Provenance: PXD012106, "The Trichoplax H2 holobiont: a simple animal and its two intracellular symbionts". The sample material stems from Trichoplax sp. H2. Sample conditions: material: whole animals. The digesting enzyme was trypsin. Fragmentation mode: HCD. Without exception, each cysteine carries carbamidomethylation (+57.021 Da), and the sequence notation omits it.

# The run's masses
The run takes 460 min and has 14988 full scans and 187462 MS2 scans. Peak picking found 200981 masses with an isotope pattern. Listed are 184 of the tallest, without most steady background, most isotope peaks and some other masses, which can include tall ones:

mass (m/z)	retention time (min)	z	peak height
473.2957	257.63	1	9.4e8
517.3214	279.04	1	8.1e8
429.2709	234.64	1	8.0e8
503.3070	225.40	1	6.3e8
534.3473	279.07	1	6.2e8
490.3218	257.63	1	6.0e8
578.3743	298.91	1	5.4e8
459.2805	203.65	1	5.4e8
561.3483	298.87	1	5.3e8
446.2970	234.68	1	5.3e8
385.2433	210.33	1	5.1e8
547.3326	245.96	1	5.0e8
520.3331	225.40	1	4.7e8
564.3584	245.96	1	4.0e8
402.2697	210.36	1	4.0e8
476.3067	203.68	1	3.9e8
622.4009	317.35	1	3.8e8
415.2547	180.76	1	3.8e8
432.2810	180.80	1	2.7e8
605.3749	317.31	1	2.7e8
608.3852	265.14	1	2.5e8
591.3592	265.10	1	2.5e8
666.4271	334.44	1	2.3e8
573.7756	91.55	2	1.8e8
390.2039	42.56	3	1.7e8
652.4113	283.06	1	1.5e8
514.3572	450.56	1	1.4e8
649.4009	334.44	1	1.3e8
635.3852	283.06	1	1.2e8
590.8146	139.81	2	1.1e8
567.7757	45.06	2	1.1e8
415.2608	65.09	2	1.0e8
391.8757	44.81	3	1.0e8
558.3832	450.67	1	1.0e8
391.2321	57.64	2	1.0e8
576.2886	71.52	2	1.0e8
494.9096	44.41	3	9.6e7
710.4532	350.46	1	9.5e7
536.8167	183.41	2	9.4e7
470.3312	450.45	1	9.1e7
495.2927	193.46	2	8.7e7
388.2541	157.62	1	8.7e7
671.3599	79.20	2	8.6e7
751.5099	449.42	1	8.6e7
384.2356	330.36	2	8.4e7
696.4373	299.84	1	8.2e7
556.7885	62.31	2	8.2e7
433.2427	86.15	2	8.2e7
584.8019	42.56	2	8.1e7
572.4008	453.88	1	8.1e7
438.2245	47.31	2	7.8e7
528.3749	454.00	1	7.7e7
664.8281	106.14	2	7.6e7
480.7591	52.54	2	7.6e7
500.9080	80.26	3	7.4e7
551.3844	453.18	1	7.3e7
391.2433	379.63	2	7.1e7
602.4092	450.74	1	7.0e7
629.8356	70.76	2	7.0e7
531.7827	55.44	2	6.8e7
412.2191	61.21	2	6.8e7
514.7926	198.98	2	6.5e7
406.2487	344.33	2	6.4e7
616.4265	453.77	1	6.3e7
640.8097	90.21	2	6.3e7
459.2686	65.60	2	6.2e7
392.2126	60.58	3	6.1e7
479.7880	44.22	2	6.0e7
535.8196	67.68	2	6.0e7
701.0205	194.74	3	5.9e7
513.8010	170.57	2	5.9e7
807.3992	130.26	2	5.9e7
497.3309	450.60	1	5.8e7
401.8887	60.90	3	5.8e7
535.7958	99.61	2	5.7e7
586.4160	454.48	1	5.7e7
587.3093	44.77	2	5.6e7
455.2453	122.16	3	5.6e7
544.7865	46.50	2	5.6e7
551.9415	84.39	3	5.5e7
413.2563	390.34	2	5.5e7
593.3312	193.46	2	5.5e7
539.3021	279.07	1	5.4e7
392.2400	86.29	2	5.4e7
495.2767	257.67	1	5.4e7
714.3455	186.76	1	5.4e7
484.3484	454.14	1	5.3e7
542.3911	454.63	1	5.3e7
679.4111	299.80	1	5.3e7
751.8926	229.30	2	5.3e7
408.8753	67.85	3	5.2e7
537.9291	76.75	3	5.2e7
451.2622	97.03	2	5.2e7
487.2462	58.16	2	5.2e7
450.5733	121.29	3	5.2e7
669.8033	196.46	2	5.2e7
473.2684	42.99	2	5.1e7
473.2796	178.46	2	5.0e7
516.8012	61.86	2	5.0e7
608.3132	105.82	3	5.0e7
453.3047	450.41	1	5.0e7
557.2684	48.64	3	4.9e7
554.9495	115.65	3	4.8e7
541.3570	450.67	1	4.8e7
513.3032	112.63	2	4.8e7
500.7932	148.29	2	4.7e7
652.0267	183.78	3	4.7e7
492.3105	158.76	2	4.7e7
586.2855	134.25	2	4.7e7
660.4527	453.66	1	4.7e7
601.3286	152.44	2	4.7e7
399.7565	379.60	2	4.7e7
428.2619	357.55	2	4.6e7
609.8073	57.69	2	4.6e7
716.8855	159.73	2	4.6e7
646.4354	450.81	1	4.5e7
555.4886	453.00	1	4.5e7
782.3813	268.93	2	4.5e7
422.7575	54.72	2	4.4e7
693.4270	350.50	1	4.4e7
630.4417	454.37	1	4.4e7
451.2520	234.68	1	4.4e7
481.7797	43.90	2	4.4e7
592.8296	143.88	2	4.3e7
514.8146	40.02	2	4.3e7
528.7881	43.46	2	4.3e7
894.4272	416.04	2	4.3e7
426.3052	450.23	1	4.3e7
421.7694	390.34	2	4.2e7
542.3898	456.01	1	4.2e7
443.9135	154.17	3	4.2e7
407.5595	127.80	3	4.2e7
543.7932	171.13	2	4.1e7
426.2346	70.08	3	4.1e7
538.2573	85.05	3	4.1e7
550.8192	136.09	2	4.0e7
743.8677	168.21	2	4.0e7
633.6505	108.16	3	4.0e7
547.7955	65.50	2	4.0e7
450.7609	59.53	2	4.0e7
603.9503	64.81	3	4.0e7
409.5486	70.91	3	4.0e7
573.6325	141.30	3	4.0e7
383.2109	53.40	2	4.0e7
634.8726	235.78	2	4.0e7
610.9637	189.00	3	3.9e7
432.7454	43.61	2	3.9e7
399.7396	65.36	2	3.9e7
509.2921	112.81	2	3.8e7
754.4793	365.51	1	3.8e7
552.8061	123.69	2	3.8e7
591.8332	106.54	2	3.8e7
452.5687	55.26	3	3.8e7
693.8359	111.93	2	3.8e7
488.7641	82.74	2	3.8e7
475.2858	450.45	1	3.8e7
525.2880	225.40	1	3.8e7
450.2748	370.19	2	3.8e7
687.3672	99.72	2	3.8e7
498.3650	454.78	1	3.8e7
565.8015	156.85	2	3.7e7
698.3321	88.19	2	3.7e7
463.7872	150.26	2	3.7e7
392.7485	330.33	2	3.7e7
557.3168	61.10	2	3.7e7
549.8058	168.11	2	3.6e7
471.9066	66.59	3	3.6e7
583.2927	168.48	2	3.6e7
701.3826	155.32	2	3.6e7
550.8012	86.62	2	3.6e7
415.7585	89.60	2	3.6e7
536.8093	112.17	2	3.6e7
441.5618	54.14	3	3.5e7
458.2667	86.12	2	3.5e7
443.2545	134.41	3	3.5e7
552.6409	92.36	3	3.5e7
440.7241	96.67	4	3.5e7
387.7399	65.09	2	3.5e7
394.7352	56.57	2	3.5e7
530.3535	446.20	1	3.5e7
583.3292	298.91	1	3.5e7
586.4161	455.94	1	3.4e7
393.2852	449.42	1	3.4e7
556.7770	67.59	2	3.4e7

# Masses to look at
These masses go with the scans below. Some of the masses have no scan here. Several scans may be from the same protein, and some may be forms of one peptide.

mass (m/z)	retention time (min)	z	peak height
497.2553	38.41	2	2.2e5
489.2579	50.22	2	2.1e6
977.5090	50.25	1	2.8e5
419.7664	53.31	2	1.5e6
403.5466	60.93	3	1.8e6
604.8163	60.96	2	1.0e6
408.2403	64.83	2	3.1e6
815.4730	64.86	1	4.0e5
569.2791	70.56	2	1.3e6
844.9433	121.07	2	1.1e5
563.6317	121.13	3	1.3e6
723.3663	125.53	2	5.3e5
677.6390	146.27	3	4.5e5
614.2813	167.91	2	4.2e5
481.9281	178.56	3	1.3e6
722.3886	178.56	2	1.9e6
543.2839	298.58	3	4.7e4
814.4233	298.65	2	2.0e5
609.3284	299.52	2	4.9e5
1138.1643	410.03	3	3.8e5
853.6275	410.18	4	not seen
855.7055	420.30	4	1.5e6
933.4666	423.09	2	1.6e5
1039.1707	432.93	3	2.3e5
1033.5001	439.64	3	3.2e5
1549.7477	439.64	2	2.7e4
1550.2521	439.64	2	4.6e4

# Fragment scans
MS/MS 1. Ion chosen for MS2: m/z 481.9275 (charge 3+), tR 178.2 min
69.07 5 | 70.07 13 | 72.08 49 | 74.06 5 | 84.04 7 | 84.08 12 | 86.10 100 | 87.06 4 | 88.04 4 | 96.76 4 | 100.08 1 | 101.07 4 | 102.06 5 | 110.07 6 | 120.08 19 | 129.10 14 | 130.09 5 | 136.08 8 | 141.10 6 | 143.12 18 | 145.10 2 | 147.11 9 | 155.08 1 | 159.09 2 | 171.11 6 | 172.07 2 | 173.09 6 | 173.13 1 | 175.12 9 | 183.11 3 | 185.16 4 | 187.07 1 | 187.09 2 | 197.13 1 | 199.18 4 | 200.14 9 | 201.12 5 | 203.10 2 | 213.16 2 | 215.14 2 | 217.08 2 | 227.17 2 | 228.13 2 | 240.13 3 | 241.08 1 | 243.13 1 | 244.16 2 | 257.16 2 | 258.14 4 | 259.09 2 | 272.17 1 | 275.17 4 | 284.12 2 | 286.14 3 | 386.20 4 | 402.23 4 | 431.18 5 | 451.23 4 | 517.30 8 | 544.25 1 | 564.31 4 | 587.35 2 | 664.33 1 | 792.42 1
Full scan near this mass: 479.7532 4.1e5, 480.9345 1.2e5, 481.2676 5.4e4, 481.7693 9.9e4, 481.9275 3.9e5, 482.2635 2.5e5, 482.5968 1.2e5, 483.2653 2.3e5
Call: ATEEIVGNIIEQK
Certainty: near certain, 99%
Source protein: Alanine--tRNA ligase (TRIADDRAFT_23916, B3RVT0, Trichoplax adhaerens)
Marked peaks: 147.11 y1 +K, 74.06 y1(2+), 275.17 y2 +Q, 517.30 y4 +IE, 173.09 b2 +AT, 431.18 b4 +EE, 129.10 y1-H2O, 130.09 y1-NH3, 257.16 y2-H2O, 258.14 y2-NH3, 386.20 y3-H2O, 155.08 b2-H2O, 284.12 b3-H2O, 145.10 a2, 172.07 int. GN, 185.16 int. IV-CO, 199.18 int. II-CO, 200.14 int. NI-CO, 213.16 int. IV, 215.14 int. EI-CO, 227.17 int. II, 228.13 int. NI, 241.08 int. EE-H2O, 243.13 int. EI, 259.09 int. EE, 72.08 Imm-V, 84.04 Imm-E-H2O, 84.08 Imm-K-NH3, 86.10 Imm-L/I, 87.06 Imm-N, 101.07 Imm-Q, 102.06 Imm-E

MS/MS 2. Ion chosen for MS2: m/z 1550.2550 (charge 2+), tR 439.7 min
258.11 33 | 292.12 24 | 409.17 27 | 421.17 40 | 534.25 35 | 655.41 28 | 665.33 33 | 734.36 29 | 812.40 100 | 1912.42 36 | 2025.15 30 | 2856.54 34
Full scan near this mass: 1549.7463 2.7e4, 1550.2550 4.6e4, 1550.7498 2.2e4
Call: DAAYLVNMDDPEVLEVWNLVFTQFNR isolated at M+1
Certainty: toss-up, 60%
Source protein: Alanine--tRNA ligase (TRIADDRAFT_23916, B3RVT0, Trichoplax adhaerens), if the peptide is right
Marked peaks: 665.33 y5, 812.40 y6 +F, 258.11 b3 +DAA, 421.17 b4 +Y, 534.25 b5 +L

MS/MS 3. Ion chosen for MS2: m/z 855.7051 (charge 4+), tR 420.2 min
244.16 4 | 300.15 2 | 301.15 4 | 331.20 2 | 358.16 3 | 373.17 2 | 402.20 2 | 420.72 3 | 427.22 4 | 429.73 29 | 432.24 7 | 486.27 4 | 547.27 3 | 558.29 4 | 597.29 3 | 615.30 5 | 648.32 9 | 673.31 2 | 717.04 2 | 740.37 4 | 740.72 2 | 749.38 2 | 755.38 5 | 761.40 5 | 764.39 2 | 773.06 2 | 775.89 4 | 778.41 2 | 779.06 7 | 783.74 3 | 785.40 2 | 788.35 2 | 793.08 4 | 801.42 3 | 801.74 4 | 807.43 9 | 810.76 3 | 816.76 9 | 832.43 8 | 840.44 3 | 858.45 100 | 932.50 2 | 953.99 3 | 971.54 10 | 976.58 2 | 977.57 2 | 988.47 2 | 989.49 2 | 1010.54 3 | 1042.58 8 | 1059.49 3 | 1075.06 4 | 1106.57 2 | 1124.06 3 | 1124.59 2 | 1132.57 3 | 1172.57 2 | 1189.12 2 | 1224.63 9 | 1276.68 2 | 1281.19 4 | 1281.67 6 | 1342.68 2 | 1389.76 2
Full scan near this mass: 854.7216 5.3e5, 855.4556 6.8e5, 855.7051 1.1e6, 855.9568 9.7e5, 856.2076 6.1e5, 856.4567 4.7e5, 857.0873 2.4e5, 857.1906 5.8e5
Call: GKDTGVDDTVALGIHAIKDLEDLAIPLTDTSPK isolated at M+1
Certainty: near certain, 99%
Source protein: Alanine--tRNA ligase (TRIADDRAFT_23916, B3RVT0, Trichoplax adhaerens)
Marked peaks: 244.16 y2 +PK, 331.20 y3 +S, 432.24 y4 +T, 547.27 y5 +D, 648.32 y6 +T, 761.40 y7 +L, 858.45 y8 +P, 429.73 y8(2+), 971.54 y9 +I, 486.27 y9(2+), 1042.58 y10 +A, 301.15 b3 +GKD, 402.20 b4 +T, 558.29 b6 +GV, 673.31 b7 +D, 788.35 b8 +D, 988.47 b10 +TV, 1059.49 b11 +A, 1172.57 b12 +L, 615.30 b13(2+) +G, 1342.68 b14 +I, 740.37 b15(2+) +H, 775.89 b16(2+) +A, 832.43 b17(2+) +I, 953.99 b19(2+) +KD, 1010.54 b20(2+) +L, 1075.06 b21(2+) +E, 717.04 b21(3+), 1132.57 b22(2+) +D, 755.38 b22(3+), 1189.12 b23(2+) +L, 793.08 b23(3+), 1224.63 b24(2+) +A, 816.76 b24(3+), 1281.19 b25(2+) +I, 840.44 y8-H2O, 420.72 y8-H2O(2+), 1124.06 b22-NH3(2+), 300.15 int. DLA, 358.16 int. DLE, 373.17 int. DTGV, 427.22 int. PLTD

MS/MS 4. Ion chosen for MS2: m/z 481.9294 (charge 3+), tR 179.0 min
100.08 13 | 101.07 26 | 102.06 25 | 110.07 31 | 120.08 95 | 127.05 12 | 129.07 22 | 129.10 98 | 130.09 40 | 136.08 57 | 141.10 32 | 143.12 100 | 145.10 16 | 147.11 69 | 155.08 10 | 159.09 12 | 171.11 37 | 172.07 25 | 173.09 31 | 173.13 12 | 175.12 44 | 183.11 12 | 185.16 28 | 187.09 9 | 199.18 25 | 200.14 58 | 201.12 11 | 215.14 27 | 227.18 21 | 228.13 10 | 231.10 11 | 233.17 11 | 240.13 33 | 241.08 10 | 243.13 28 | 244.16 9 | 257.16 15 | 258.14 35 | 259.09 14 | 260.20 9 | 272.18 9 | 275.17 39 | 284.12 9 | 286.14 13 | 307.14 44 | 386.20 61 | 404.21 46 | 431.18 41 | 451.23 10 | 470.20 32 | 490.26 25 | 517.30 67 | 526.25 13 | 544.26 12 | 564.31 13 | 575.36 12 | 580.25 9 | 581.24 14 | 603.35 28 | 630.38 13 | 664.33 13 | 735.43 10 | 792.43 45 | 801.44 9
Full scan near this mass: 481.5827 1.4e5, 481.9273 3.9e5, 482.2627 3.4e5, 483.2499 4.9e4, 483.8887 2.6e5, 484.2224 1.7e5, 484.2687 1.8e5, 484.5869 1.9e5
The same precursor as scan 1. Recurring here: that scan's b2, b4, y1, y2 and y4.
Call: ATEEIVGNIIEQK
Certainty: near certain, 99%
Source protein: Alanine--tRNA ligase (TRIADDRAFT_23916, B3RVT0, Trichoplax adhaerens)
Marked peaks: 147.11 y1 +K, 275.17 y2 +Q, 404.21 y3 +E, 517.30 y4 +I, 630.38 y5 +I, 801.44 y7 +GN, 173.09 b2 +AT, 431.18 b4 +EE, 544.26 b5 +I, 129.10 y1-H2O, 130.09 y1-NH3, 257.16 y2-H2O, 258.14 y2-NH3, 386.20 y3-H2O, 155.08 b2-H2O, 284.12 b3-H2O, 526.25 b5-H2O, 145.10 a2, 101.07 Imm-Q, 102.06 Imm-E

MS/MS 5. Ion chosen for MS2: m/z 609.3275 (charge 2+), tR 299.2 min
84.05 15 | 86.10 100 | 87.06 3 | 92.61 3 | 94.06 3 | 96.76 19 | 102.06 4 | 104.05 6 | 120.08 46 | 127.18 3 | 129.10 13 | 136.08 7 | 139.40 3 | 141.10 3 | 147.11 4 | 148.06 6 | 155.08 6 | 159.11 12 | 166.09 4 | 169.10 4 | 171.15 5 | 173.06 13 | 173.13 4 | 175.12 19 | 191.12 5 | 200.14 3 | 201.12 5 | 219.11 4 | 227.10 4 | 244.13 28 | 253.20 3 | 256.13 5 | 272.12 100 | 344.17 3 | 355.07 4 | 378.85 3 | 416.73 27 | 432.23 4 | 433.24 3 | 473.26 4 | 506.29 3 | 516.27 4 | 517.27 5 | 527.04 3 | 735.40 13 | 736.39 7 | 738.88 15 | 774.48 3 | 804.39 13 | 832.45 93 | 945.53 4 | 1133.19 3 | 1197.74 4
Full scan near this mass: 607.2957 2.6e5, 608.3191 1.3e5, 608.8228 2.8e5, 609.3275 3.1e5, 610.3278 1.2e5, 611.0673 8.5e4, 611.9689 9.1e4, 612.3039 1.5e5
Call: DGVLPGFVAWR isolated at M+1
Certainty: near certain, 99%
Source protein: Alanine--tRNA ligase (TRIADDRAFT_23916, B3RVT0, Trichoplax adhaerens)
Marked peaks: 175.12 y1 +R, 432.23 y3 +AW, 735.40 y6 +GFV, 832.45 y7 +P, 416.73 y7(2+), 945.53 y8 +L, 473.26 y8(2+), 173.06 b2 +DG, 272.12 b3 +V, 344.17 y2-NH3, 244.13 a3, 155.08 int. PG, 86.10 Imm-L/I, 120.08 Imm-F

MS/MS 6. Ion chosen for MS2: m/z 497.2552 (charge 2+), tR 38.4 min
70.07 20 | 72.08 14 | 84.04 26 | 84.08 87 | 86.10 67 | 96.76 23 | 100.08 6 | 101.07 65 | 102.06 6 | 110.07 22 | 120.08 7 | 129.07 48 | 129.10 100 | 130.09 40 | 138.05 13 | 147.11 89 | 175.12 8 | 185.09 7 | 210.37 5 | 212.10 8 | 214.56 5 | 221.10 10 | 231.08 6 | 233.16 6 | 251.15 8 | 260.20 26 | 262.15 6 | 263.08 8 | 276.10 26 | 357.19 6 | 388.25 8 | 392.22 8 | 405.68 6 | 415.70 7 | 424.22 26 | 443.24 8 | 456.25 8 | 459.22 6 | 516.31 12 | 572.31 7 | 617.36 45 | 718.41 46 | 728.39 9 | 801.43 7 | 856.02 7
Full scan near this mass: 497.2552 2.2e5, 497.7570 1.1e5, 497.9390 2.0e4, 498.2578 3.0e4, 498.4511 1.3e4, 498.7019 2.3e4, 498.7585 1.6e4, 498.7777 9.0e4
Call: GAM(+15.99)TTQQIK
Certainty: near certain, 99%
Source protein: Alanine--tRNA ligase (TRIADDRAFT_23916, B3RVT0, Trichoplax adhaerens)
Marked peaks: 147.11 y1 +K, 260.20 y2 +I, 388.25 y3 +Q, 516.31 y4 +Q, 617.36 y5 +T, 718.41 y6 +T, 129.07 b2 +GA, 276.10 b3 +M(+15.99), 129.10 y1-H2O, 130.09 y1-NH3, 424.22 y7-H2O(2+), 212.10 b3-CH4SO, 101.07 a2, 459.22 int. TTQQ, 84.04 Imm-Q-NH3, 84.08 Imm-K-NH3, 86.10 Imm-L/I

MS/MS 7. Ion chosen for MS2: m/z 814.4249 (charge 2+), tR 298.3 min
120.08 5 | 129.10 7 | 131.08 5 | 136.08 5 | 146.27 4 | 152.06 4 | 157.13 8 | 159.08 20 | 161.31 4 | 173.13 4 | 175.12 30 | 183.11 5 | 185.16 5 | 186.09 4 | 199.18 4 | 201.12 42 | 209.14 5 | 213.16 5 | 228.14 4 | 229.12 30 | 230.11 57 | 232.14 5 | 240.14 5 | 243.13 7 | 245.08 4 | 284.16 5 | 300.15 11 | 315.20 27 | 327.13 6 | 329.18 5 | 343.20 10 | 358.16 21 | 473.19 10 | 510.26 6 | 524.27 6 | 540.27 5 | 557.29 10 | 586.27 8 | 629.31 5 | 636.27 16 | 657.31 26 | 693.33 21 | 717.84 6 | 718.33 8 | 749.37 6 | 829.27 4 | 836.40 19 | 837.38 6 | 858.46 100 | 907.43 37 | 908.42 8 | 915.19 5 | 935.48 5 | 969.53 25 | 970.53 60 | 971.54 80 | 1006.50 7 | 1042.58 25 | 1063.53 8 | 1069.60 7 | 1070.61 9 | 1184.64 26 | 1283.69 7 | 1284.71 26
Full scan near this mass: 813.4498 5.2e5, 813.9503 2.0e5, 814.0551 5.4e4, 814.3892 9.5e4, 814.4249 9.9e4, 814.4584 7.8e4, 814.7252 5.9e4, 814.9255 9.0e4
Call: DLEDLAIPLTDTSPK
Certainty: very likely, 90%
Source protein: Alanine--tRNA ligase (TRIADDRAFT_23916, B3RVT0, Trichoplax adhaerens)
Marked peaks: 858.46 y8, 971.54 y9 +I, 1042.58 y10 +A, 229.12 b2 +DL, 358.16 b3 +E, 473.19 b4 +D, 586.27 b5 +L, 657.31 b6 +A, 129.10 y1-H2O, 201.12 a2, 629.31 a6, 300.15 int. DLA
Further peaks fit a co-eluting peptide: TGAIVDVPVGEELLGR, charge 2, m/z 812.95; its peaks: 159.08 b2, 175.12 y1, 230.11 b3, 232.14 y2, 343.20 b4, 557.29 b6, 969.53 y9

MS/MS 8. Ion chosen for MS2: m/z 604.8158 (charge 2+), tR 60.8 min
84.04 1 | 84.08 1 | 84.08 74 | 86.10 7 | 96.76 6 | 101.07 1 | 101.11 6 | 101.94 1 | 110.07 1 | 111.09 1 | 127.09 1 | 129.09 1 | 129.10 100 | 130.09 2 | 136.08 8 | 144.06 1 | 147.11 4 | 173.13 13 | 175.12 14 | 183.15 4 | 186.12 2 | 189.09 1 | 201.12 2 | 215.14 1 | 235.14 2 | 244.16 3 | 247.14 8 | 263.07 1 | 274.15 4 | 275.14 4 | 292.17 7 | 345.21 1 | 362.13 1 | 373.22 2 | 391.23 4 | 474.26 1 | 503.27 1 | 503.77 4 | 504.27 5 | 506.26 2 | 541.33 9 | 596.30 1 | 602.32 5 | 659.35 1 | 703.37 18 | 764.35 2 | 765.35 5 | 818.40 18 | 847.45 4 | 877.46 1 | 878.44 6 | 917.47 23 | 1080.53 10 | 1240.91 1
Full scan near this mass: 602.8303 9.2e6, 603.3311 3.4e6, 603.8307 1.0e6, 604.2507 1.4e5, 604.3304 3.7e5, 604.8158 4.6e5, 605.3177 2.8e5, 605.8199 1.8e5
Call: KYVDTGAGLER
Certainty: near certain, 99%
Source protein: Alanine--tRNA ligase (TRIADDRAFT_23916, B3RVT0, Trichoplax adhaerens)
Marked peaks: 175.12 y1 +R, 474.26 y4 +GLE, 602.32 y6 +GA, 703.37 y7 +T, 818.40 y8 +D, 917.47 y9 +V, 1080.53 y10 +Y, 292.17 b2 +KY, 391.23 b3 +V, 506.26 b4 +D, 274.15 b2-H2O, 275.14 b2-NH3, 373.22 b3-H2O, 101.11 a1, 596.30 prec-NH3(2+), 84.04 Imm-E-H2O, 84.08 Imm-K-NH3, 86.10 Imm-L/I, 136.08 Imm-Y

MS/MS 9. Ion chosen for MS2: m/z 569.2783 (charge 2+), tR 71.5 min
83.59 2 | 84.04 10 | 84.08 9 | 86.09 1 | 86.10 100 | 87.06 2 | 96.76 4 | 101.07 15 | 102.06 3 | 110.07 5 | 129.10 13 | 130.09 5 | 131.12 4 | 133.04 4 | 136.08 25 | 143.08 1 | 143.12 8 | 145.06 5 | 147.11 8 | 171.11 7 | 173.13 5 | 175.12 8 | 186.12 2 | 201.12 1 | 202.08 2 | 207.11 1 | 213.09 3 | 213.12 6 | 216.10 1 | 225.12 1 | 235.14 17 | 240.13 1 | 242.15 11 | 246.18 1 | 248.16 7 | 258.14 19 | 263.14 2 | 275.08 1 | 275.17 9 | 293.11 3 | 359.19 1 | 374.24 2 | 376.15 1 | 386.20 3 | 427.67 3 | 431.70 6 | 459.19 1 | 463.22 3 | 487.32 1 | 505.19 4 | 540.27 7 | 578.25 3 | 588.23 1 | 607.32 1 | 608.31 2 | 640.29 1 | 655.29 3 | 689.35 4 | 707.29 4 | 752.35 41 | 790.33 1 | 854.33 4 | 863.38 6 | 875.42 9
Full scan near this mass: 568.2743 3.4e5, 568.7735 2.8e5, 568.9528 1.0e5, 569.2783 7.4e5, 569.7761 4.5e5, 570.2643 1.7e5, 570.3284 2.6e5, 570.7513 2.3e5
Call: SGLQPDYETK
Certainty: very likely, 90%
Source protein: Alanine--tRNA ligase (TRIADDRAFT_23916, B3RVT0, Trichoplax adhaerens)
Marked peaks: 147.11 y1 +K, 248.16 y2 +T, 540.27 y4 +YE, 655.29 y5 +D, 752.35 y6 +P, 145.06 b2 +SG, 258.14 b3 +L, 386.20 b4 +Q, 129.10 y1-H2O, 130.09 y1-NH3, 359.19 y3-H2O, 863.38 y7-NH3, 431.70 y7-H2O(2+), 240.13 b3-H2O, 143.12 int. GL-CO, 171.11 int. GL, 213.09 int. PD, 242.15 int. LQ, 293.11 int. YE, 376.15 int. PDY, 505.19 int. PDYE, 84.04 Imm-E-H2O, 84.08 Imm-K-NH3, 86.10 Imm-L/I, 101.07 Imm-Q, 102.06 Imm-E, 136.08 Imm-Y

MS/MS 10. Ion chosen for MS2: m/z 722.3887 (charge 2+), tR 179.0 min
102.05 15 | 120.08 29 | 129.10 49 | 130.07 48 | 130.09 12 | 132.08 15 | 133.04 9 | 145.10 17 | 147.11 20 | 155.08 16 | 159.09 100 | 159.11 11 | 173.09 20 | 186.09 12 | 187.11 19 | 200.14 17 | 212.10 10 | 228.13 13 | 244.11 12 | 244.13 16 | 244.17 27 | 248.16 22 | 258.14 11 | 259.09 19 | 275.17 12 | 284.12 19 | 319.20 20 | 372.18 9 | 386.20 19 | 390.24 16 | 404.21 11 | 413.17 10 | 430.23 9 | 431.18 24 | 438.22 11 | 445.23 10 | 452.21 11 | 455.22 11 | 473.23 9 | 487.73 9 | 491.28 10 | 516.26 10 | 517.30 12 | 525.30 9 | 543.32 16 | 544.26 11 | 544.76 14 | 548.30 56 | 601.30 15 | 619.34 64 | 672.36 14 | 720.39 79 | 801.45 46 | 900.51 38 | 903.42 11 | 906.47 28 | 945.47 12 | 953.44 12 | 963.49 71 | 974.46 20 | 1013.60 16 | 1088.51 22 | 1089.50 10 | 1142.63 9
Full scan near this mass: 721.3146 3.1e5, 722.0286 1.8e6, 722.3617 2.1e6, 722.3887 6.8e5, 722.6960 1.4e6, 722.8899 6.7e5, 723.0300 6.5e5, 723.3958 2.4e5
The same neutral mass as scan 1, in a different charge state. Recurring here: scan 1's b2, b4, y1, y2 and y4.
Call: ATEEIVGNIIEQK
Certainty: near certain, 99%
Source protein: Alanine--tRNA ligase (TRIADDRAFT_23916, B3RVT0, Trichoplax adhaerens)
Marked peaks: 147.11 y1 +K, 275.17 y2 +Q, 404.21 y3 +E, 517.30 y4 +I, 801.45 y7 +GNI, 900.51 y8 +V, 1013.60 y9 +I, 173.09 b2 +AT, 431.18 b4 +EE, 544.26 b5 +I, 129.10 y1-H2O, 130.09 y1-NH3, 258.14 y2-NH3, 386.20 y3-H2O, 155.08 b2-H2O, 284.12 b3-H2O, 413.17 b4-H2O, 145.10 a2, 516.26 a5, 102.05 Imm-E
Further peaks fit a co-eluting peptide: VSDKIECAANLGWTAGTAATK, charge 3, m/z 722.03; its peaks: 187.11 b2, 248.16 y2, 319.20 y3, 390.24 y4, 430.23 b4, 491.28 y5, 548.30 y6, 619.34 y7, 672.36 b6, 720.39 y8, 903.42 b8, 906.47 y9, 963.49 y10, 974.46 b9, 1088.51 b10

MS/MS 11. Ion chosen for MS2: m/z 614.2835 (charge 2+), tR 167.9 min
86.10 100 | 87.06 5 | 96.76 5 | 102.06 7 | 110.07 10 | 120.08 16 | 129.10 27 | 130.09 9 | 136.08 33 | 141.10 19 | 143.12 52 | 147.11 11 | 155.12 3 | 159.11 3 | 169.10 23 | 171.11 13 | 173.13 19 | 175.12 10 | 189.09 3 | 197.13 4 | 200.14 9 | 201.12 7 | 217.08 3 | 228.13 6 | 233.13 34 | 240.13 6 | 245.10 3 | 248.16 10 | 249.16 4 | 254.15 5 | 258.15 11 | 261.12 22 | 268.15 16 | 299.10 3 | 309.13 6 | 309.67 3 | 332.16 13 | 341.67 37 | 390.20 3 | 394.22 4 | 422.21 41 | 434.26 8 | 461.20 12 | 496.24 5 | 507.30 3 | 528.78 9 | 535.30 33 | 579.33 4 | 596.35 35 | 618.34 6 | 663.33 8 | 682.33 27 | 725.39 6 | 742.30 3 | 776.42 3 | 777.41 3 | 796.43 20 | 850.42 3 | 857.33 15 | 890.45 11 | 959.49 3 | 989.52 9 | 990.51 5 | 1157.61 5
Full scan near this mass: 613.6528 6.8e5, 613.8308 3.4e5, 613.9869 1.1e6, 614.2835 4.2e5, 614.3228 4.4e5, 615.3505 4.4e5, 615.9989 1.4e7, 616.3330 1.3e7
Call: GLSIDMDGYEK
Certainty: near certain, 99%
Source protein: Alanine--tRNA ligase (TRIADDRAFT_23916, B3RVT0, Trichoplax adhaerens)
Marked peaks: 147.11 y1 +K, 496.24 y4 +GYE, 742.30 y6 +MD, 857.33 y7 +D, 171.11 b2 +GL, 258.15 b3 +S, 129.10 y1-H2O, 130.09 y1-NH3, 240.13 b3-H2O, 143.12 a2, 86.10 Imm-L/I, 102.06 Imm-E, 136.08 Imm-Y
Further peaks fit a co-eluting peptide: HGNLLM(+15.99)PAVNINDSVTK, charge 3, m/z 613.65; its peaks: 248.16 y2, 309.13 b3, 422.21 b4, 434.26 y4, 535.30 b5, 663.33 y6, 682.33 b6, 776.42 y7, 850.42 b8, 890.45 y8, 989.52 y9, 1157.61 y11

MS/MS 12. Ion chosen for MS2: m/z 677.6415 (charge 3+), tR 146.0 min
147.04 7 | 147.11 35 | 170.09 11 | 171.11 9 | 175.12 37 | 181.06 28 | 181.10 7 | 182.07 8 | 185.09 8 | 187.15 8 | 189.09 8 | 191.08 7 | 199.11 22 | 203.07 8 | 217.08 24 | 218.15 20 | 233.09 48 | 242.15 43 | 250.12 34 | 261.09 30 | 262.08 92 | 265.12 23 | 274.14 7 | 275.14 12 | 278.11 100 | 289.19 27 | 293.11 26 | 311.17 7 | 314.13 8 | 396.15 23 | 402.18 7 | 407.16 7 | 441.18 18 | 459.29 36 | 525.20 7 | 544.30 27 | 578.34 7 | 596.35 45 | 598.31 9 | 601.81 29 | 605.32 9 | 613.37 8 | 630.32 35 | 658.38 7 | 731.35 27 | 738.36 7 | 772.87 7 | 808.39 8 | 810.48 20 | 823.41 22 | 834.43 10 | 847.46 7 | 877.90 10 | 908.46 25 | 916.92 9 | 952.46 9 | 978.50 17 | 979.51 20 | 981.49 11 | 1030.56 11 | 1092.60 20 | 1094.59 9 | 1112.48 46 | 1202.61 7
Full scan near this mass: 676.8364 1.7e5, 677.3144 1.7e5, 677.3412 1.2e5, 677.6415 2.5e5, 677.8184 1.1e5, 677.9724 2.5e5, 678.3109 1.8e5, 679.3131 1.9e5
Call: YNYESDGN(+0.98)GGYTIHGIAAK
Certainty: near certain, 99%
Source protein: Alanine--tRNA ligase (TRIADDRAFT_23916, B3RVT0, Trichoplax adhaerens)
Marked peaks: 147.11 y1 +K, 218.15 y2 +A, 289.19 y3 +A, 459.29 y5 +GI, 596.35 y6 +H, 810.48 y8 +TI, 1030.56 y10 +GY, 544.30 y11(2+) +G, 1202.61 y12 +N(+0.98), 601.81 y12(2+), 630.32 y13(2+) +G, 731.35 y15(2+) +SD, 278.11 b2 +YN, 441.18 b3 +Y, 261.09 b2-NH3, 250.12 a2, 242.15 int. GIA, 407.16 int. NYE

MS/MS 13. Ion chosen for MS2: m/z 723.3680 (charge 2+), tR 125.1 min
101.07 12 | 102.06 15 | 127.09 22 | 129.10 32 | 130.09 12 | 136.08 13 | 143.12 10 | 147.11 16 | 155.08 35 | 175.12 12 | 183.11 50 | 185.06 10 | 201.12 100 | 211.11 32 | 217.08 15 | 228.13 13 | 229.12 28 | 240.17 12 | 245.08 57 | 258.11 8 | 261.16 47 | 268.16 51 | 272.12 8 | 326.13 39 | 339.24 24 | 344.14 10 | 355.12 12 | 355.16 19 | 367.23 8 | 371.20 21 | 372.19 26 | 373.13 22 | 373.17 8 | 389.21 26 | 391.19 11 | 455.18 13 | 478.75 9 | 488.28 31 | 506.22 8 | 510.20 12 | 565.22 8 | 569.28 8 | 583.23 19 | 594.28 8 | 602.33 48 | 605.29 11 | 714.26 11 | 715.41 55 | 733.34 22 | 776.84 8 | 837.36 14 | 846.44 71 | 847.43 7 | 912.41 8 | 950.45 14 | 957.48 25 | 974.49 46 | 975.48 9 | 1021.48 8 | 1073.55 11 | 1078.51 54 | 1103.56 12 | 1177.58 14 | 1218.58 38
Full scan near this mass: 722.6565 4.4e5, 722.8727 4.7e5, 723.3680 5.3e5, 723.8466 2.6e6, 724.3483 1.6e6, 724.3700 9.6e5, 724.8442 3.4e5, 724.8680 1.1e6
Call: VGDTVQLQVDSER
Certainty: near certain, 99%
Source protein: Alanine--tRNA ligase (TRIADDRAFT_23916, B3RVT0, Trichoplax adhaerens)
Marked peaks: 175.12 y1 +R, 391.19 y3 +SE, 506.22 y4 +D, 605.29 y5 +V, 733.34 y6 +Q, 846.44 y7 +L, 974.49 y8 +Q, 1073.55 y9 +V, 272.12 b3 +VGD, 373.17 b4 +T, 957.48 y8-NH3, 478.75 y8-H2O(2+), 355.16 b4-H2O, 129.10 a2, 101.07 Imm-Q, 102.06 Imm-E
Further peaks fit a co-eluting peptide: GPLVGAIDQGTSSSR, charge 2, m/z 722.87; its peaks: 155.08 b2, 268.16 b3, 367.23 b4, 594.28 y6, 837.36 y8, 950.45 y9, 1021.48 y10, 1078.51 y11, 1177.58 y12

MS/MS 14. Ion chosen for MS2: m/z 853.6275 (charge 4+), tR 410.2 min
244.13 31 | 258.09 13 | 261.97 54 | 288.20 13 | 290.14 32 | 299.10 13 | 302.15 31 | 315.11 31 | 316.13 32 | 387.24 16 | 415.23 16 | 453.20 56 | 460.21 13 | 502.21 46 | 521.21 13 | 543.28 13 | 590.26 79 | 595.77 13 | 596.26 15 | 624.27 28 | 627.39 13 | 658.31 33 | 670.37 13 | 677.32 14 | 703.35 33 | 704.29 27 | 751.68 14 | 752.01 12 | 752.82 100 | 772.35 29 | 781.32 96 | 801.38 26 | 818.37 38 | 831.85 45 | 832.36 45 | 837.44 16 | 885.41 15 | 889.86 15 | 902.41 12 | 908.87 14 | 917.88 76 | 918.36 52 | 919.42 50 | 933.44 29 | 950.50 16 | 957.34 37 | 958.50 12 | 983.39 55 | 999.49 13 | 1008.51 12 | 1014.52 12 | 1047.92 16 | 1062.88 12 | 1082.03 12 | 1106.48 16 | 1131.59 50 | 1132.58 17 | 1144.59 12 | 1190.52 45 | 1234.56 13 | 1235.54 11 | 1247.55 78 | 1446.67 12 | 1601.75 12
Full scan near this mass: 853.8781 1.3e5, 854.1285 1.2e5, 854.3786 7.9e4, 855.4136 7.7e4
Call: VLPFGLQDNFWEMGDTGPCGPCTEIHYDR
Certainty: near certain, 99%
Source protein: Alanine--tRNA ligase (TRIADDRAFT_23916, B3RVT0, Trichoplax adhaerens)
Marked peaks: 290.14 y2 +DR, 453.20 y3 +Y, 590.26 y4 +H, 703.35 y5 +I, 933.44 y7 +TE, 1190.52 y9 +PC, 595.77 y9(2+), 1247.55 y10 +G, 624.27 y10(2+), 704.29 y11(2+) +C, 752.82 y12(2+) +P, 502.21 y12(3+), 781.32 y13(2+) +G, 521.21 y13(3+), 831.85 y14(2+) +T, 917.88 y16(2+) +GD, 983.39 y17(2+) +M, 1047.92 y18(2+) +E, 627.39 b6, 1131.59 b10, 908.87 y16-H2O(2+), 258.09 int. PC, 302.15 int. PFG, 315.11 int. GPC, 316.13 int. WE, 415.23 int. LPFG, 658.31 int. PFGLQD

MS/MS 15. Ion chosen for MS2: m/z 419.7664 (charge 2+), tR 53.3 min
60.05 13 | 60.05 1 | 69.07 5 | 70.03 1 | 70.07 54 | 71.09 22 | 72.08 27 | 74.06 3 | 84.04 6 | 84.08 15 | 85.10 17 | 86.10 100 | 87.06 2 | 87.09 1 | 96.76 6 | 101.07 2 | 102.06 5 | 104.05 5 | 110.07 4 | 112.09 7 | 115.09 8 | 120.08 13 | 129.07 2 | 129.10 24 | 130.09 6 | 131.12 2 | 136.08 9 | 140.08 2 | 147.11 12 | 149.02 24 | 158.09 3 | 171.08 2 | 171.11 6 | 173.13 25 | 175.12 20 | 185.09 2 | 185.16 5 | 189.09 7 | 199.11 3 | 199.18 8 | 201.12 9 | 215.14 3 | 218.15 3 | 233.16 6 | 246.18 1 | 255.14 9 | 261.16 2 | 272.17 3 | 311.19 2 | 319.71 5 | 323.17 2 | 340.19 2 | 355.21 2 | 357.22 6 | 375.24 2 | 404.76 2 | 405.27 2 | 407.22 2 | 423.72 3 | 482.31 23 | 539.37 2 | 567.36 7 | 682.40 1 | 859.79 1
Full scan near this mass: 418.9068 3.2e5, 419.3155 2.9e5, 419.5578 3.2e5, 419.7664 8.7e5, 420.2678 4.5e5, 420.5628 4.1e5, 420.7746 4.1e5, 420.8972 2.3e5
Call: SLRPLPR
Certainty: likely, 80%
Source protein: Alanine--tRNA ligase (TRIADDRAFT_23916, B3RVT0, Trichoplax adhaerens), if the peptide is right
Marked peaks: 175.12 y1 +R, 272.17 y2 +P, 482.31 y4 +PL, 319.71 y5(2+) +R, 201.12 b2 +SL, 357.22 b3 +R, 567.36 b5 +PL, 158.09 y1-NH3, 255.14 y2-NH3, 311.19 y5-NH3(2+), 340.19 b3-NH3, 60.05 a1, 173.13 a2, 539.37 a5, 70.07 Imm-P, 86.10 Imm-L/I, 112.09 Imm-R-NH3

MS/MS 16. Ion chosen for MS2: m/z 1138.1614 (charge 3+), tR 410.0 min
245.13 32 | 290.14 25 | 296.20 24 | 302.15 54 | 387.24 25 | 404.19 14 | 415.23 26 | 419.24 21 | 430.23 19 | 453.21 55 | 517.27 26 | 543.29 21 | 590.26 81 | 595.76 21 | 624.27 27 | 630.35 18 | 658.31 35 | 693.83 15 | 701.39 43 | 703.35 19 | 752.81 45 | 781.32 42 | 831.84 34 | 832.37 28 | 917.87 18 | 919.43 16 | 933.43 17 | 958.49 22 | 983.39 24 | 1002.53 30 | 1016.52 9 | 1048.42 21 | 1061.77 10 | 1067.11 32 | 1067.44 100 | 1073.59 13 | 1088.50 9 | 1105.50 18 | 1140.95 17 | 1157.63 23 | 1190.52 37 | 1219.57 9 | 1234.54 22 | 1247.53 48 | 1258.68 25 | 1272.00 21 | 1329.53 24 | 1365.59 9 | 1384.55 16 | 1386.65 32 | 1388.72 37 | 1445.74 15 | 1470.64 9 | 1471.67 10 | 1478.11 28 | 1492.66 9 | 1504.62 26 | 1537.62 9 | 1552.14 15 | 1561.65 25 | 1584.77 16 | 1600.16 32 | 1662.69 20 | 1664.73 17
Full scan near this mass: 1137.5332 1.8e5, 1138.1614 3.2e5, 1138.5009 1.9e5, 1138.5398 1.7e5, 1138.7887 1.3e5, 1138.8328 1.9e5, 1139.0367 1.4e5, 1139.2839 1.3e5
Relative to scan 14, the neutral mass is about 0.98 Da heavier. Shared peaks include that scan's y9(2+), y10, y10(2+), y12(2+), y13(2+), y14(2+), y16(2+) and y17(2+).
Call: VLPFGLQDN(+0.98)FWEMGDTGPCGPCTEIHYDR
Certainty: very likely, 85%
Source protein: Alanine--tRNA ligase (TRIADDRAFT_23916, B3RVT0, Trichoplax adhaerens)
Marked peaks: 290.14 y2 +DR, 453.21 y3 +Y, 590.26 y4 +H, 703.35 y5 +I, 933.43 y7 +TE, 1190.52 y9 +PC, 595.76 y9(2+), 1247.53 y10 +G, 624.27 y10(2+), 1504.62 y12 +PC, 752.81 y12(2+), 1561.65 y13 +G, 781.32 y13(2+), 1662.69 y14 +T, 831.84 y14(2+), 917.87 y16(2+) +GD, 983.39 y17(2+) +M, 1140.95 y19(2+) +WE, 1272.00 y21(2+) +N(+0.98)F, 1329.53 y22(2+) +D, 1552.14 y26(2+), 1067.44 y27(3+) +P, 1384.55 y23-H2O(2+), 245.13 int. PF, 302.15 int. PFG, 415.23 int. LPFG, 543.29 int. PFGLQ

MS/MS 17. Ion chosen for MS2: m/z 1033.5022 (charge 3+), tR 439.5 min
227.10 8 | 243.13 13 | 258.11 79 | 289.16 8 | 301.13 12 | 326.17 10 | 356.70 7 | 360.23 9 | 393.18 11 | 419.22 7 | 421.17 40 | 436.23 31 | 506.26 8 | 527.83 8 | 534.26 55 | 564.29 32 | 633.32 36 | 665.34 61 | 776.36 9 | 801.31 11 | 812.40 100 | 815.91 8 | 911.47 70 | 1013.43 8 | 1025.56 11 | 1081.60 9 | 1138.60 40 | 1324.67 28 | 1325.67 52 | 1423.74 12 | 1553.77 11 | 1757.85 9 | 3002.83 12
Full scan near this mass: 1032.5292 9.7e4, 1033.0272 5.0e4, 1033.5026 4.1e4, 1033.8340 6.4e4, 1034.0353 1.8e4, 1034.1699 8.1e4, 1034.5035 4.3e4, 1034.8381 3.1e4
Call: DAAYLVNMDDPEVLEVWNLVFTQFNR
Certainty: near certain, 99%
Source protein: Alanine--tRNA ligase (TRIADDRAFT_23916, B3RVT0, Trichoplax adhaerens)
Marked peaks: 289.16 y2 +NR, 436.23 y3 +F, 564.29 y4 +Q, 665.34 y5 +T, 812.40 y6 +F, 911.47 y7 +V, 1138.60 y9 +NL, 1324.67 y10 +W, 1423.74 y11 +V, 258.11 b3 +DAA, 421.17 b4 +Y, 534.26 b5 +L, 633.32 b6 +V, 393.18 a4, 506.26 a5, 227.10 int. PE, 243.13 int. LE, 301.13 int. WN, 326.17 int. PEV, 360.23 int. LVF

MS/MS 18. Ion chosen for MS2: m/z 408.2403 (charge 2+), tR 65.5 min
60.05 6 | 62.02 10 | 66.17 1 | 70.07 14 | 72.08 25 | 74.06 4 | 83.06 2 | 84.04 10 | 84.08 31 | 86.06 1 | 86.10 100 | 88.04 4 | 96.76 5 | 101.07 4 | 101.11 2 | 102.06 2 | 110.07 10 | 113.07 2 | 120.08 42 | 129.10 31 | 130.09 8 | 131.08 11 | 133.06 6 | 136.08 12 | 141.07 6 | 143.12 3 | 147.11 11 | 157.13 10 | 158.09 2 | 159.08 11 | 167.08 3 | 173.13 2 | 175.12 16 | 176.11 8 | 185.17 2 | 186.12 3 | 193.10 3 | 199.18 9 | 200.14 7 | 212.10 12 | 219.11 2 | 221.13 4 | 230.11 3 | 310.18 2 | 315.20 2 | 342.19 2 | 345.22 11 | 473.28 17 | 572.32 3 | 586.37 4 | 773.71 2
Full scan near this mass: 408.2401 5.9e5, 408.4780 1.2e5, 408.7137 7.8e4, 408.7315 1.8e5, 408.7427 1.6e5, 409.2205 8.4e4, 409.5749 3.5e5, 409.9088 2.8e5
Call: ASAIQGLR
Certainty: near certain, 98%
Source protein: Alanine--tRNA ligase (TRIADDRAFT_23916, B3RVT0, Trichoplax adhaerens)
Marked peaks: 175.12 y1 +R, 345.22 y3 +GL, 473.28 y4 +Q, 586.37 y5 +I, 159.08 b2 +AS, 230.11 b3 +A, 158.09 y1-NH3, 141.07 b2-H2O, 212.10 b3-H2O, 131.08 a2, 60.05 Imm-S, 84.04 Imm-Q-NH3, 86.10 Imm-L/I, 101.07 Imm-Q

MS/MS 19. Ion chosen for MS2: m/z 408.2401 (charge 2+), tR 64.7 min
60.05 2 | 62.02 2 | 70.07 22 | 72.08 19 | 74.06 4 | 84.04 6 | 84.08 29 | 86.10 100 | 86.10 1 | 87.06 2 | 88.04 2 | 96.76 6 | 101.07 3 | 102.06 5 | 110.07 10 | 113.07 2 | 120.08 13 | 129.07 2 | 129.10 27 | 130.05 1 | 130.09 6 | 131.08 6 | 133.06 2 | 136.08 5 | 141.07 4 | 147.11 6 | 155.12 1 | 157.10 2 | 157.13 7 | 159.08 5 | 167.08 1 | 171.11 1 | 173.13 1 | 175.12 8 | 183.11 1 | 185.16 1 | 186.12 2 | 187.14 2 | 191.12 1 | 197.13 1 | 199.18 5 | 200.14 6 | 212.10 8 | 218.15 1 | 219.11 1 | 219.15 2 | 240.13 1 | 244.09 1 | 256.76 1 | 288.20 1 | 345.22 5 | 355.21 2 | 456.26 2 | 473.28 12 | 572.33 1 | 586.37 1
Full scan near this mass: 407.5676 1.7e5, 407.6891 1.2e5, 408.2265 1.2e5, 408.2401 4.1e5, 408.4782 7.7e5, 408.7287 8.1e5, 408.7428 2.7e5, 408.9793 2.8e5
Same precursor as scan 18. The peaks in common include that scan's b2, y1, y3, y4 and y5.
Call: ASAIQGLR
Certainty: near certain, 99%
Source protein: Alanine--tRNA ligase (TRIADDRAFT_23916, B3RVT0, Trichoplax adhaerens)
Marked peaks: 175.12 y1 +R, 288.20 y2 +L, 345.22 y3 +G, 473.28 y4 +Q, 586.37 y5 +I, 159.08 b2 +AS, 456.26 y4-NH3, 141.07 b2-H2O, 212.10 b3-H2O, 131.08 a2, 171.11 int. GL, 60.05 Imm-S, 84.04 Imm-Q-NH3, 86.10 Imm-L/I, 101.07 Imm-Q

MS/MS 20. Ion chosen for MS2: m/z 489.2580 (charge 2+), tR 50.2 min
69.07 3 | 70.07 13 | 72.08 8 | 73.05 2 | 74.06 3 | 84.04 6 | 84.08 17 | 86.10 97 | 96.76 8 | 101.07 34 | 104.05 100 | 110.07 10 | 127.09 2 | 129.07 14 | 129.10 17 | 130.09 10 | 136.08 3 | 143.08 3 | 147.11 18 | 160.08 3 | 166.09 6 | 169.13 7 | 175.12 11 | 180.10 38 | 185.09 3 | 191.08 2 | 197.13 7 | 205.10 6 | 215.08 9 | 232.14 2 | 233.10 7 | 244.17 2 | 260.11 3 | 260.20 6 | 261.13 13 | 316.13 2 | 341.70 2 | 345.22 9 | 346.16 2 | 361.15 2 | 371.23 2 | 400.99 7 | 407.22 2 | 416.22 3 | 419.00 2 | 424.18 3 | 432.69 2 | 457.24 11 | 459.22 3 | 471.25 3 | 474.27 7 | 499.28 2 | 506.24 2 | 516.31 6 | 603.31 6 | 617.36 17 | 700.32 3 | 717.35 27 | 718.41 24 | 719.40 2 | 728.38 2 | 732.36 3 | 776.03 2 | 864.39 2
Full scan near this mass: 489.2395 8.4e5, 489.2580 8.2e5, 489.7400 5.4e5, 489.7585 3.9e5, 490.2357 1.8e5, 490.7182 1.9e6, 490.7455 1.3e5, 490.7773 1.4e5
Compared with scan 6, the neutral mass is about 15.99 Da lighter. Recurring here: that scan's b2, y1, y2, y4, y5 and y6. Shifted by that mass: that scan's b3 to 260.11.
Call: GAMTTQQIK
Certainty: near certain, 99%
Source protein: Alanine--tRNA ligase (TRIADDRAFT_23916, B3RVT0, Trichoplax adhaerens)
Marked peaks: 147.11 y1 +K, 260.20 y2 +I, 516.31 y4 +QQ, 617.36 y5 +T, 718.41 y6 +T, 129.07 b2 +GA, 260.11 b3 +M, 361.15 b4 +T, 129.10 y1-H2O, 130.09 y1-NH3, 371.23 y3-NH3, 499.28 y4-NH3, 416.22 y7-H2O(2+), 101.07 a2, 205.10 int. MT-CO, 215.08 int. MT-H2O, 233.10 int. MT, 459.22 int. TTQQ, 74.06 Imm-T, 84.04 Imm-Q-NH3, 84.08 Imm-K-NH3, 86.10 Imm-L/I, 104.05 Imm-M
Further peaks fit a co-eluting peptide: IM(+15.99)NEEGLR, charge 2, m/z 489.24; its peaks: 175.12 y1, 261.13 b2, 345.22 y3, 474.27 y4, 603.31 y5, 717.35 y6, 864.39 y7

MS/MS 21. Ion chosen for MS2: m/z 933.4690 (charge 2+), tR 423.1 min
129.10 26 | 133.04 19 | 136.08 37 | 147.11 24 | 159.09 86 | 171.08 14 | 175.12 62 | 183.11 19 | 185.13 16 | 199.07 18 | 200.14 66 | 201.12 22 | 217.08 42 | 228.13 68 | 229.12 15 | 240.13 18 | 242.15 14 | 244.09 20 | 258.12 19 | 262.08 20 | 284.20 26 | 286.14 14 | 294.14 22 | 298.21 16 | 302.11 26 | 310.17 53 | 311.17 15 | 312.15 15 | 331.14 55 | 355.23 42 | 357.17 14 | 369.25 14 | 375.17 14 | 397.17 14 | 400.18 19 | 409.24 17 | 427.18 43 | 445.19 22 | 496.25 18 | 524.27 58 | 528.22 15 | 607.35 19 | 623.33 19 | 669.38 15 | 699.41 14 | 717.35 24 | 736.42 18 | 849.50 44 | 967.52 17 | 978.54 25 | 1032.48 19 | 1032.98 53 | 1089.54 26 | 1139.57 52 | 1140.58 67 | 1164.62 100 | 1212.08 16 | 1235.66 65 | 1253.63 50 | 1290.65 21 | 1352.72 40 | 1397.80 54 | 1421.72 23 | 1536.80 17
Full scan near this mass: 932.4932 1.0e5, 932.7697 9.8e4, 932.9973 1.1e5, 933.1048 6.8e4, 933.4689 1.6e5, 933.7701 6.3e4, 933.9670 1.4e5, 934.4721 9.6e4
Call: ESIDWAWELLVDVYK
Certainty: near certain, 99%
Source protein: Alanine--tRNA ligase (TRIADDRAFT_23916, B3RVT0, Trichoplax adhaerens)
Marked peaks: 147.11 y1 +K, 310.17 y2 +Y, 409.24 y3 +V, 524.27 y4 +D, 623.33 y5 +V, 736.42 y6 +L, 849.50 y7 +L, 978.54 y8 +E, 1164.62 y9 +W, 1235.66 y10 +A, 217.08 b2 +ES, 445.19 b4 +ID, 129.10 y1-H2O, 199.07 b2-H2O, 312.15 b3-H2O, 427.18 b4-H2O, 136.08 Imm-Y, 159.09 Imm-W
Further peaks fit a co-eluting peptide: LNEGVVIGDGGFVFALEK, charge 2, m/z 932.50; its peaks: 228.13 b2, 357.17 b3, 607.35 y5, 967.52 y9, 1139.57 y11

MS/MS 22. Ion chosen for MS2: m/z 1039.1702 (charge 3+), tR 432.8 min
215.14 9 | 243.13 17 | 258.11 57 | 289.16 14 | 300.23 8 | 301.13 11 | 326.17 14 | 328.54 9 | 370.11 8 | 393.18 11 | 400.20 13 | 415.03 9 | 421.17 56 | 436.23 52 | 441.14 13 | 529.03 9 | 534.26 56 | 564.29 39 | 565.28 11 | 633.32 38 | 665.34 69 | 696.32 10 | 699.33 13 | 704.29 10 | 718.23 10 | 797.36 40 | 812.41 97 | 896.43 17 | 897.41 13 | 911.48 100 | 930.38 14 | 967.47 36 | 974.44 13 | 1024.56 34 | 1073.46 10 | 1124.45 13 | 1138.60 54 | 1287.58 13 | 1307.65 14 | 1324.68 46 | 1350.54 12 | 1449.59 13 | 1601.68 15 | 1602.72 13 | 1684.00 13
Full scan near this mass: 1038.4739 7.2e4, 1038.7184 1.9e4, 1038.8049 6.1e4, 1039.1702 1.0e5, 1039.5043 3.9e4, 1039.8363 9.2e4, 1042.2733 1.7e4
Call: DAAYLVNM(+15.99)DDPEVLEVWNLVFTQFNR isolated at M+1
Certainty: near certain, 99%
Source protein: Alanine--tRNA ligase (TRIADDRAFT_23916, B3RVT0, Trichoplax adhaerens)
Marked peaks: 289.16 y2 +NR, 436.23 y3 +F, 564.29 y4 +Q, 665.34 y5 +T, 812.41 y6 +F, 911.48 y7 +V, 1024.56 y8 +L, 1138.60 y9 +N, 1324.68 y10 +W, 258.11 b3 +DAA, 421.17 b4 +Y, 534.26 b5 +L, 633.32 b6 +V, 1124.45 b10, 1350.54 b12 +PE, 1307.65 y10-NH3, 393.18 a4, 215.14 int. LE-CO, 243.13 int. LE, 301.13 int. WN, 326.17 int. PEV, 400.20 int. VWN

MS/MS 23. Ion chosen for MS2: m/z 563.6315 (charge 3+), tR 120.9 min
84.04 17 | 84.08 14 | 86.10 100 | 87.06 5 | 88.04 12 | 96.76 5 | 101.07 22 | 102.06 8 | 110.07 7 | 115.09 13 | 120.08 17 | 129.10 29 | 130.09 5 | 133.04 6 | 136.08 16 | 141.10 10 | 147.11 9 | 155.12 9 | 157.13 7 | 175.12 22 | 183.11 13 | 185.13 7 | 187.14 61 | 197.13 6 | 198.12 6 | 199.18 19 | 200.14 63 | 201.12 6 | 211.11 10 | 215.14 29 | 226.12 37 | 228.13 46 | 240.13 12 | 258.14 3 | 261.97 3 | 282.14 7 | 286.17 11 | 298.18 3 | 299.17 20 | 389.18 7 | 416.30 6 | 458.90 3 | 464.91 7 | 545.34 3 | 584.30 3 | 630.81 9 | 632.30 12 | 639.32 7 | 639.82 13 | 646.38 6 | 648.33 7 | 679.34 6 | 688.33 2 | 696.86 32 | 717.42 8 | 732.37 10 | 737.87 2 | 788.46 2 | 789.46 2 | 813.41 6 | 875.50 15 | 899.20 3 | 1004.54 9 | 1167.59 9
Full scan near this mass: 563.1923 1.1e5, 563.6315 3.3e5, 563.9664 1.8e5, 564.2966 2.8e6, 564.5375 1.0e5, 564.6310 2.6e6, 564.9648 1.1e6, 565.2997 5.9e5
Call: TLTIAISDGGKPDSTGR
Certainty: very likely, 90%
Source protein: Alanine--tRNA ligase (TRIADDRAFT_23916, B3RVT0, Trichoplax adhaerens)
Marked peaks: 175.12 y1 +R, 632.30 y6, 630.81 y13(2+), 737.87 y15(2+) +TI, 215.14 b2 +TL, 197.13 b2-H2O, 298.18 b3-H2O, 187.14 a2, 286.17 int. TIA, 84.08 Imm-K-NH3, 86.10 Imm-L/I, 88.04 Imm-D
Further peaks fit a co-eluting peptide: NLAPQYESAATELKR, charge 3, m/z 564.30; its peaks: 228.13 b2, 299.17 b3, 416.30 y3, 545.34 y4, 646.38 y5, 717.42 y6, 788.46 y7, 875.50 y8, 1004.54 y9, 1167.59 y10

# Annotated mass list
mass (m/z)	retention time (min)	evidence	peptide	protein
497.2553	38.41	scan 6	GAM(+15.99)TTQQIK	Alanine--tRNA ligase (B3RVT0)
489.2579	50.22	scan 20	GAMTTQQIK	Alanine--tRNA ligase (B3RVT0)
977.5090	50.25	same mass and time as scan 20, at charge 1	GAMTTQQIK	Alanine--tRNA ligase (B3RVT0)
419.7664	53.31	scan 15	SLRPLPR (uncertain)	Alanine--tRNA ligase (B3RVT0), if the peptide is right
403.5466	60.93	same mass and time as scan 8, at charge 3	KYVDTGAGLER	Alanine--tRNA ligase (B3RVT0)
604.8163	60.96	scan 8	KYVDTGAGLER	Alanine--tRNA ligase (B3RVT0)
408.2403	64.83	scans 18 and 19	ASAIQGLR	Alanine--tRNA ligase (B3RVT0)
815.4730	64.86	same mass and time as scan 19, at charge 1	ASAIQGLR	Alanine--tRNA ligase (B3RVT0)
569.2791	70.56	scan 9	SGLQPDYETK	Alanine--tRNA ligase (B3RVT0)
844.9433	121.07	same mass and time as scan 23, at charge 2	TLTIAISDGGKPDSTGR	Alanine--tRNA ligase (B3RVT0)
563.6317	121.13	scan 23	TLTIAISDGGKPDSTGR	Alanine--tRNA ligase (B3RVT0)
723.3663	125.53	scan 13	VGDTVQLQVDSER	Alanine--tRNA ligase (B3RVT0)
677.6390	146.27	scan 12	YNYESDGN(+0.98)GGYTIHGIAAK	Alanine--tRNA ligase (B3RVT0)
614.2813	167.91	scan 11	GLSIDMDGYEK	Alanine--tRNA ligase (B3RVT0)
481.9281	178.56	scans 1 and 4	ATEEIVGNIIEQK	Alanine--tRNA ligase (B3RVT0)
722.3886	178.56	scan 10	ATEEIVGNIIEQK	Alanine--tRNA ligase (B3RVT0)
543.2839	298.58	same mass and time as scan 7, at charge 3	DLEDLAIPLTDTSPK	Alanine--tRNA ligase (B3RVT0)
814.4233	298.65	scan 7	DLEDLAIPLTDTSPK	Alanine--tRNA ligase (B3RVT0)
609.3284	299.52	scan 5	DGVLPGFVAWR isolated at M+1	Alanine--tRNA ligase (B3RVT0)
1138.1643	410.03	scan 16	VLPFGLQDN(+0.98)FWEMGDTGPCGPCTEIHYDR	Alanine--tRNA ligase (B3RVT0)
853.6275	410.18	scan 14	VLPFGLQDNFWEMGDTGPCGPCTEIHYDR	Alanine--tRNA ligase (B3RVT0)
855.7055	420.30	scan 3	GKDTGVDDTVALGIHAIKDLEDLAIPLTDTSPK isolated at M+1	Alanine--tRNA ligase (B3RVT0)
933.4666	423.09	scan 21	ESIDWAWELLVDVYK	Alanine--tRNA ligase (B3RVT0)
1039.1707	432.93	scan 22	DAAYLVNM(+15.99)DDPEVLEVWNLVFTQFNR isolated at M+1	Alanine--tRNA ligase (B3RVT0)
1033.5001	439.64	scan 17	DAAYLVNMDDPEVLEVWNLVFTQFNR	Alanine--tRNA ligase (B3RVT0)
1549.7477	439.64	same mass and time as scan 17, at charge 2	DAAYLVNMDDPEVLEVWNLVFTQFNR	Alanine--tRNA ligase (B3RVT0)
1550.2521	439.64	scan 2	DAAYLVNMDDPEVLEVWNLVFTQFNR isolated at M+1 (uncertain)	Alanine--tRNA ligase (B3RVT0), if the peptide is right

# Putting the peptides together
- Scans 1, 3, 4, 5, 6, 7, 8, 9, 10, 11, 12, 13, 14, 16, 17, 18, 19, 20, 21, 22 and 23: 15 peptides of Alanine--tRNA ligase (TRIADDRAFT_23916, B3RVT0, Trichoplax adhaerens). These scans cover residues 114-128, 145-154, 167-195, 200-225, 237-247, 305-321, 403-413, 433-443, 454-505, 582-594, 639-660 and 673-680 of its 959 residues. Scans 2 and 15 may belong here too.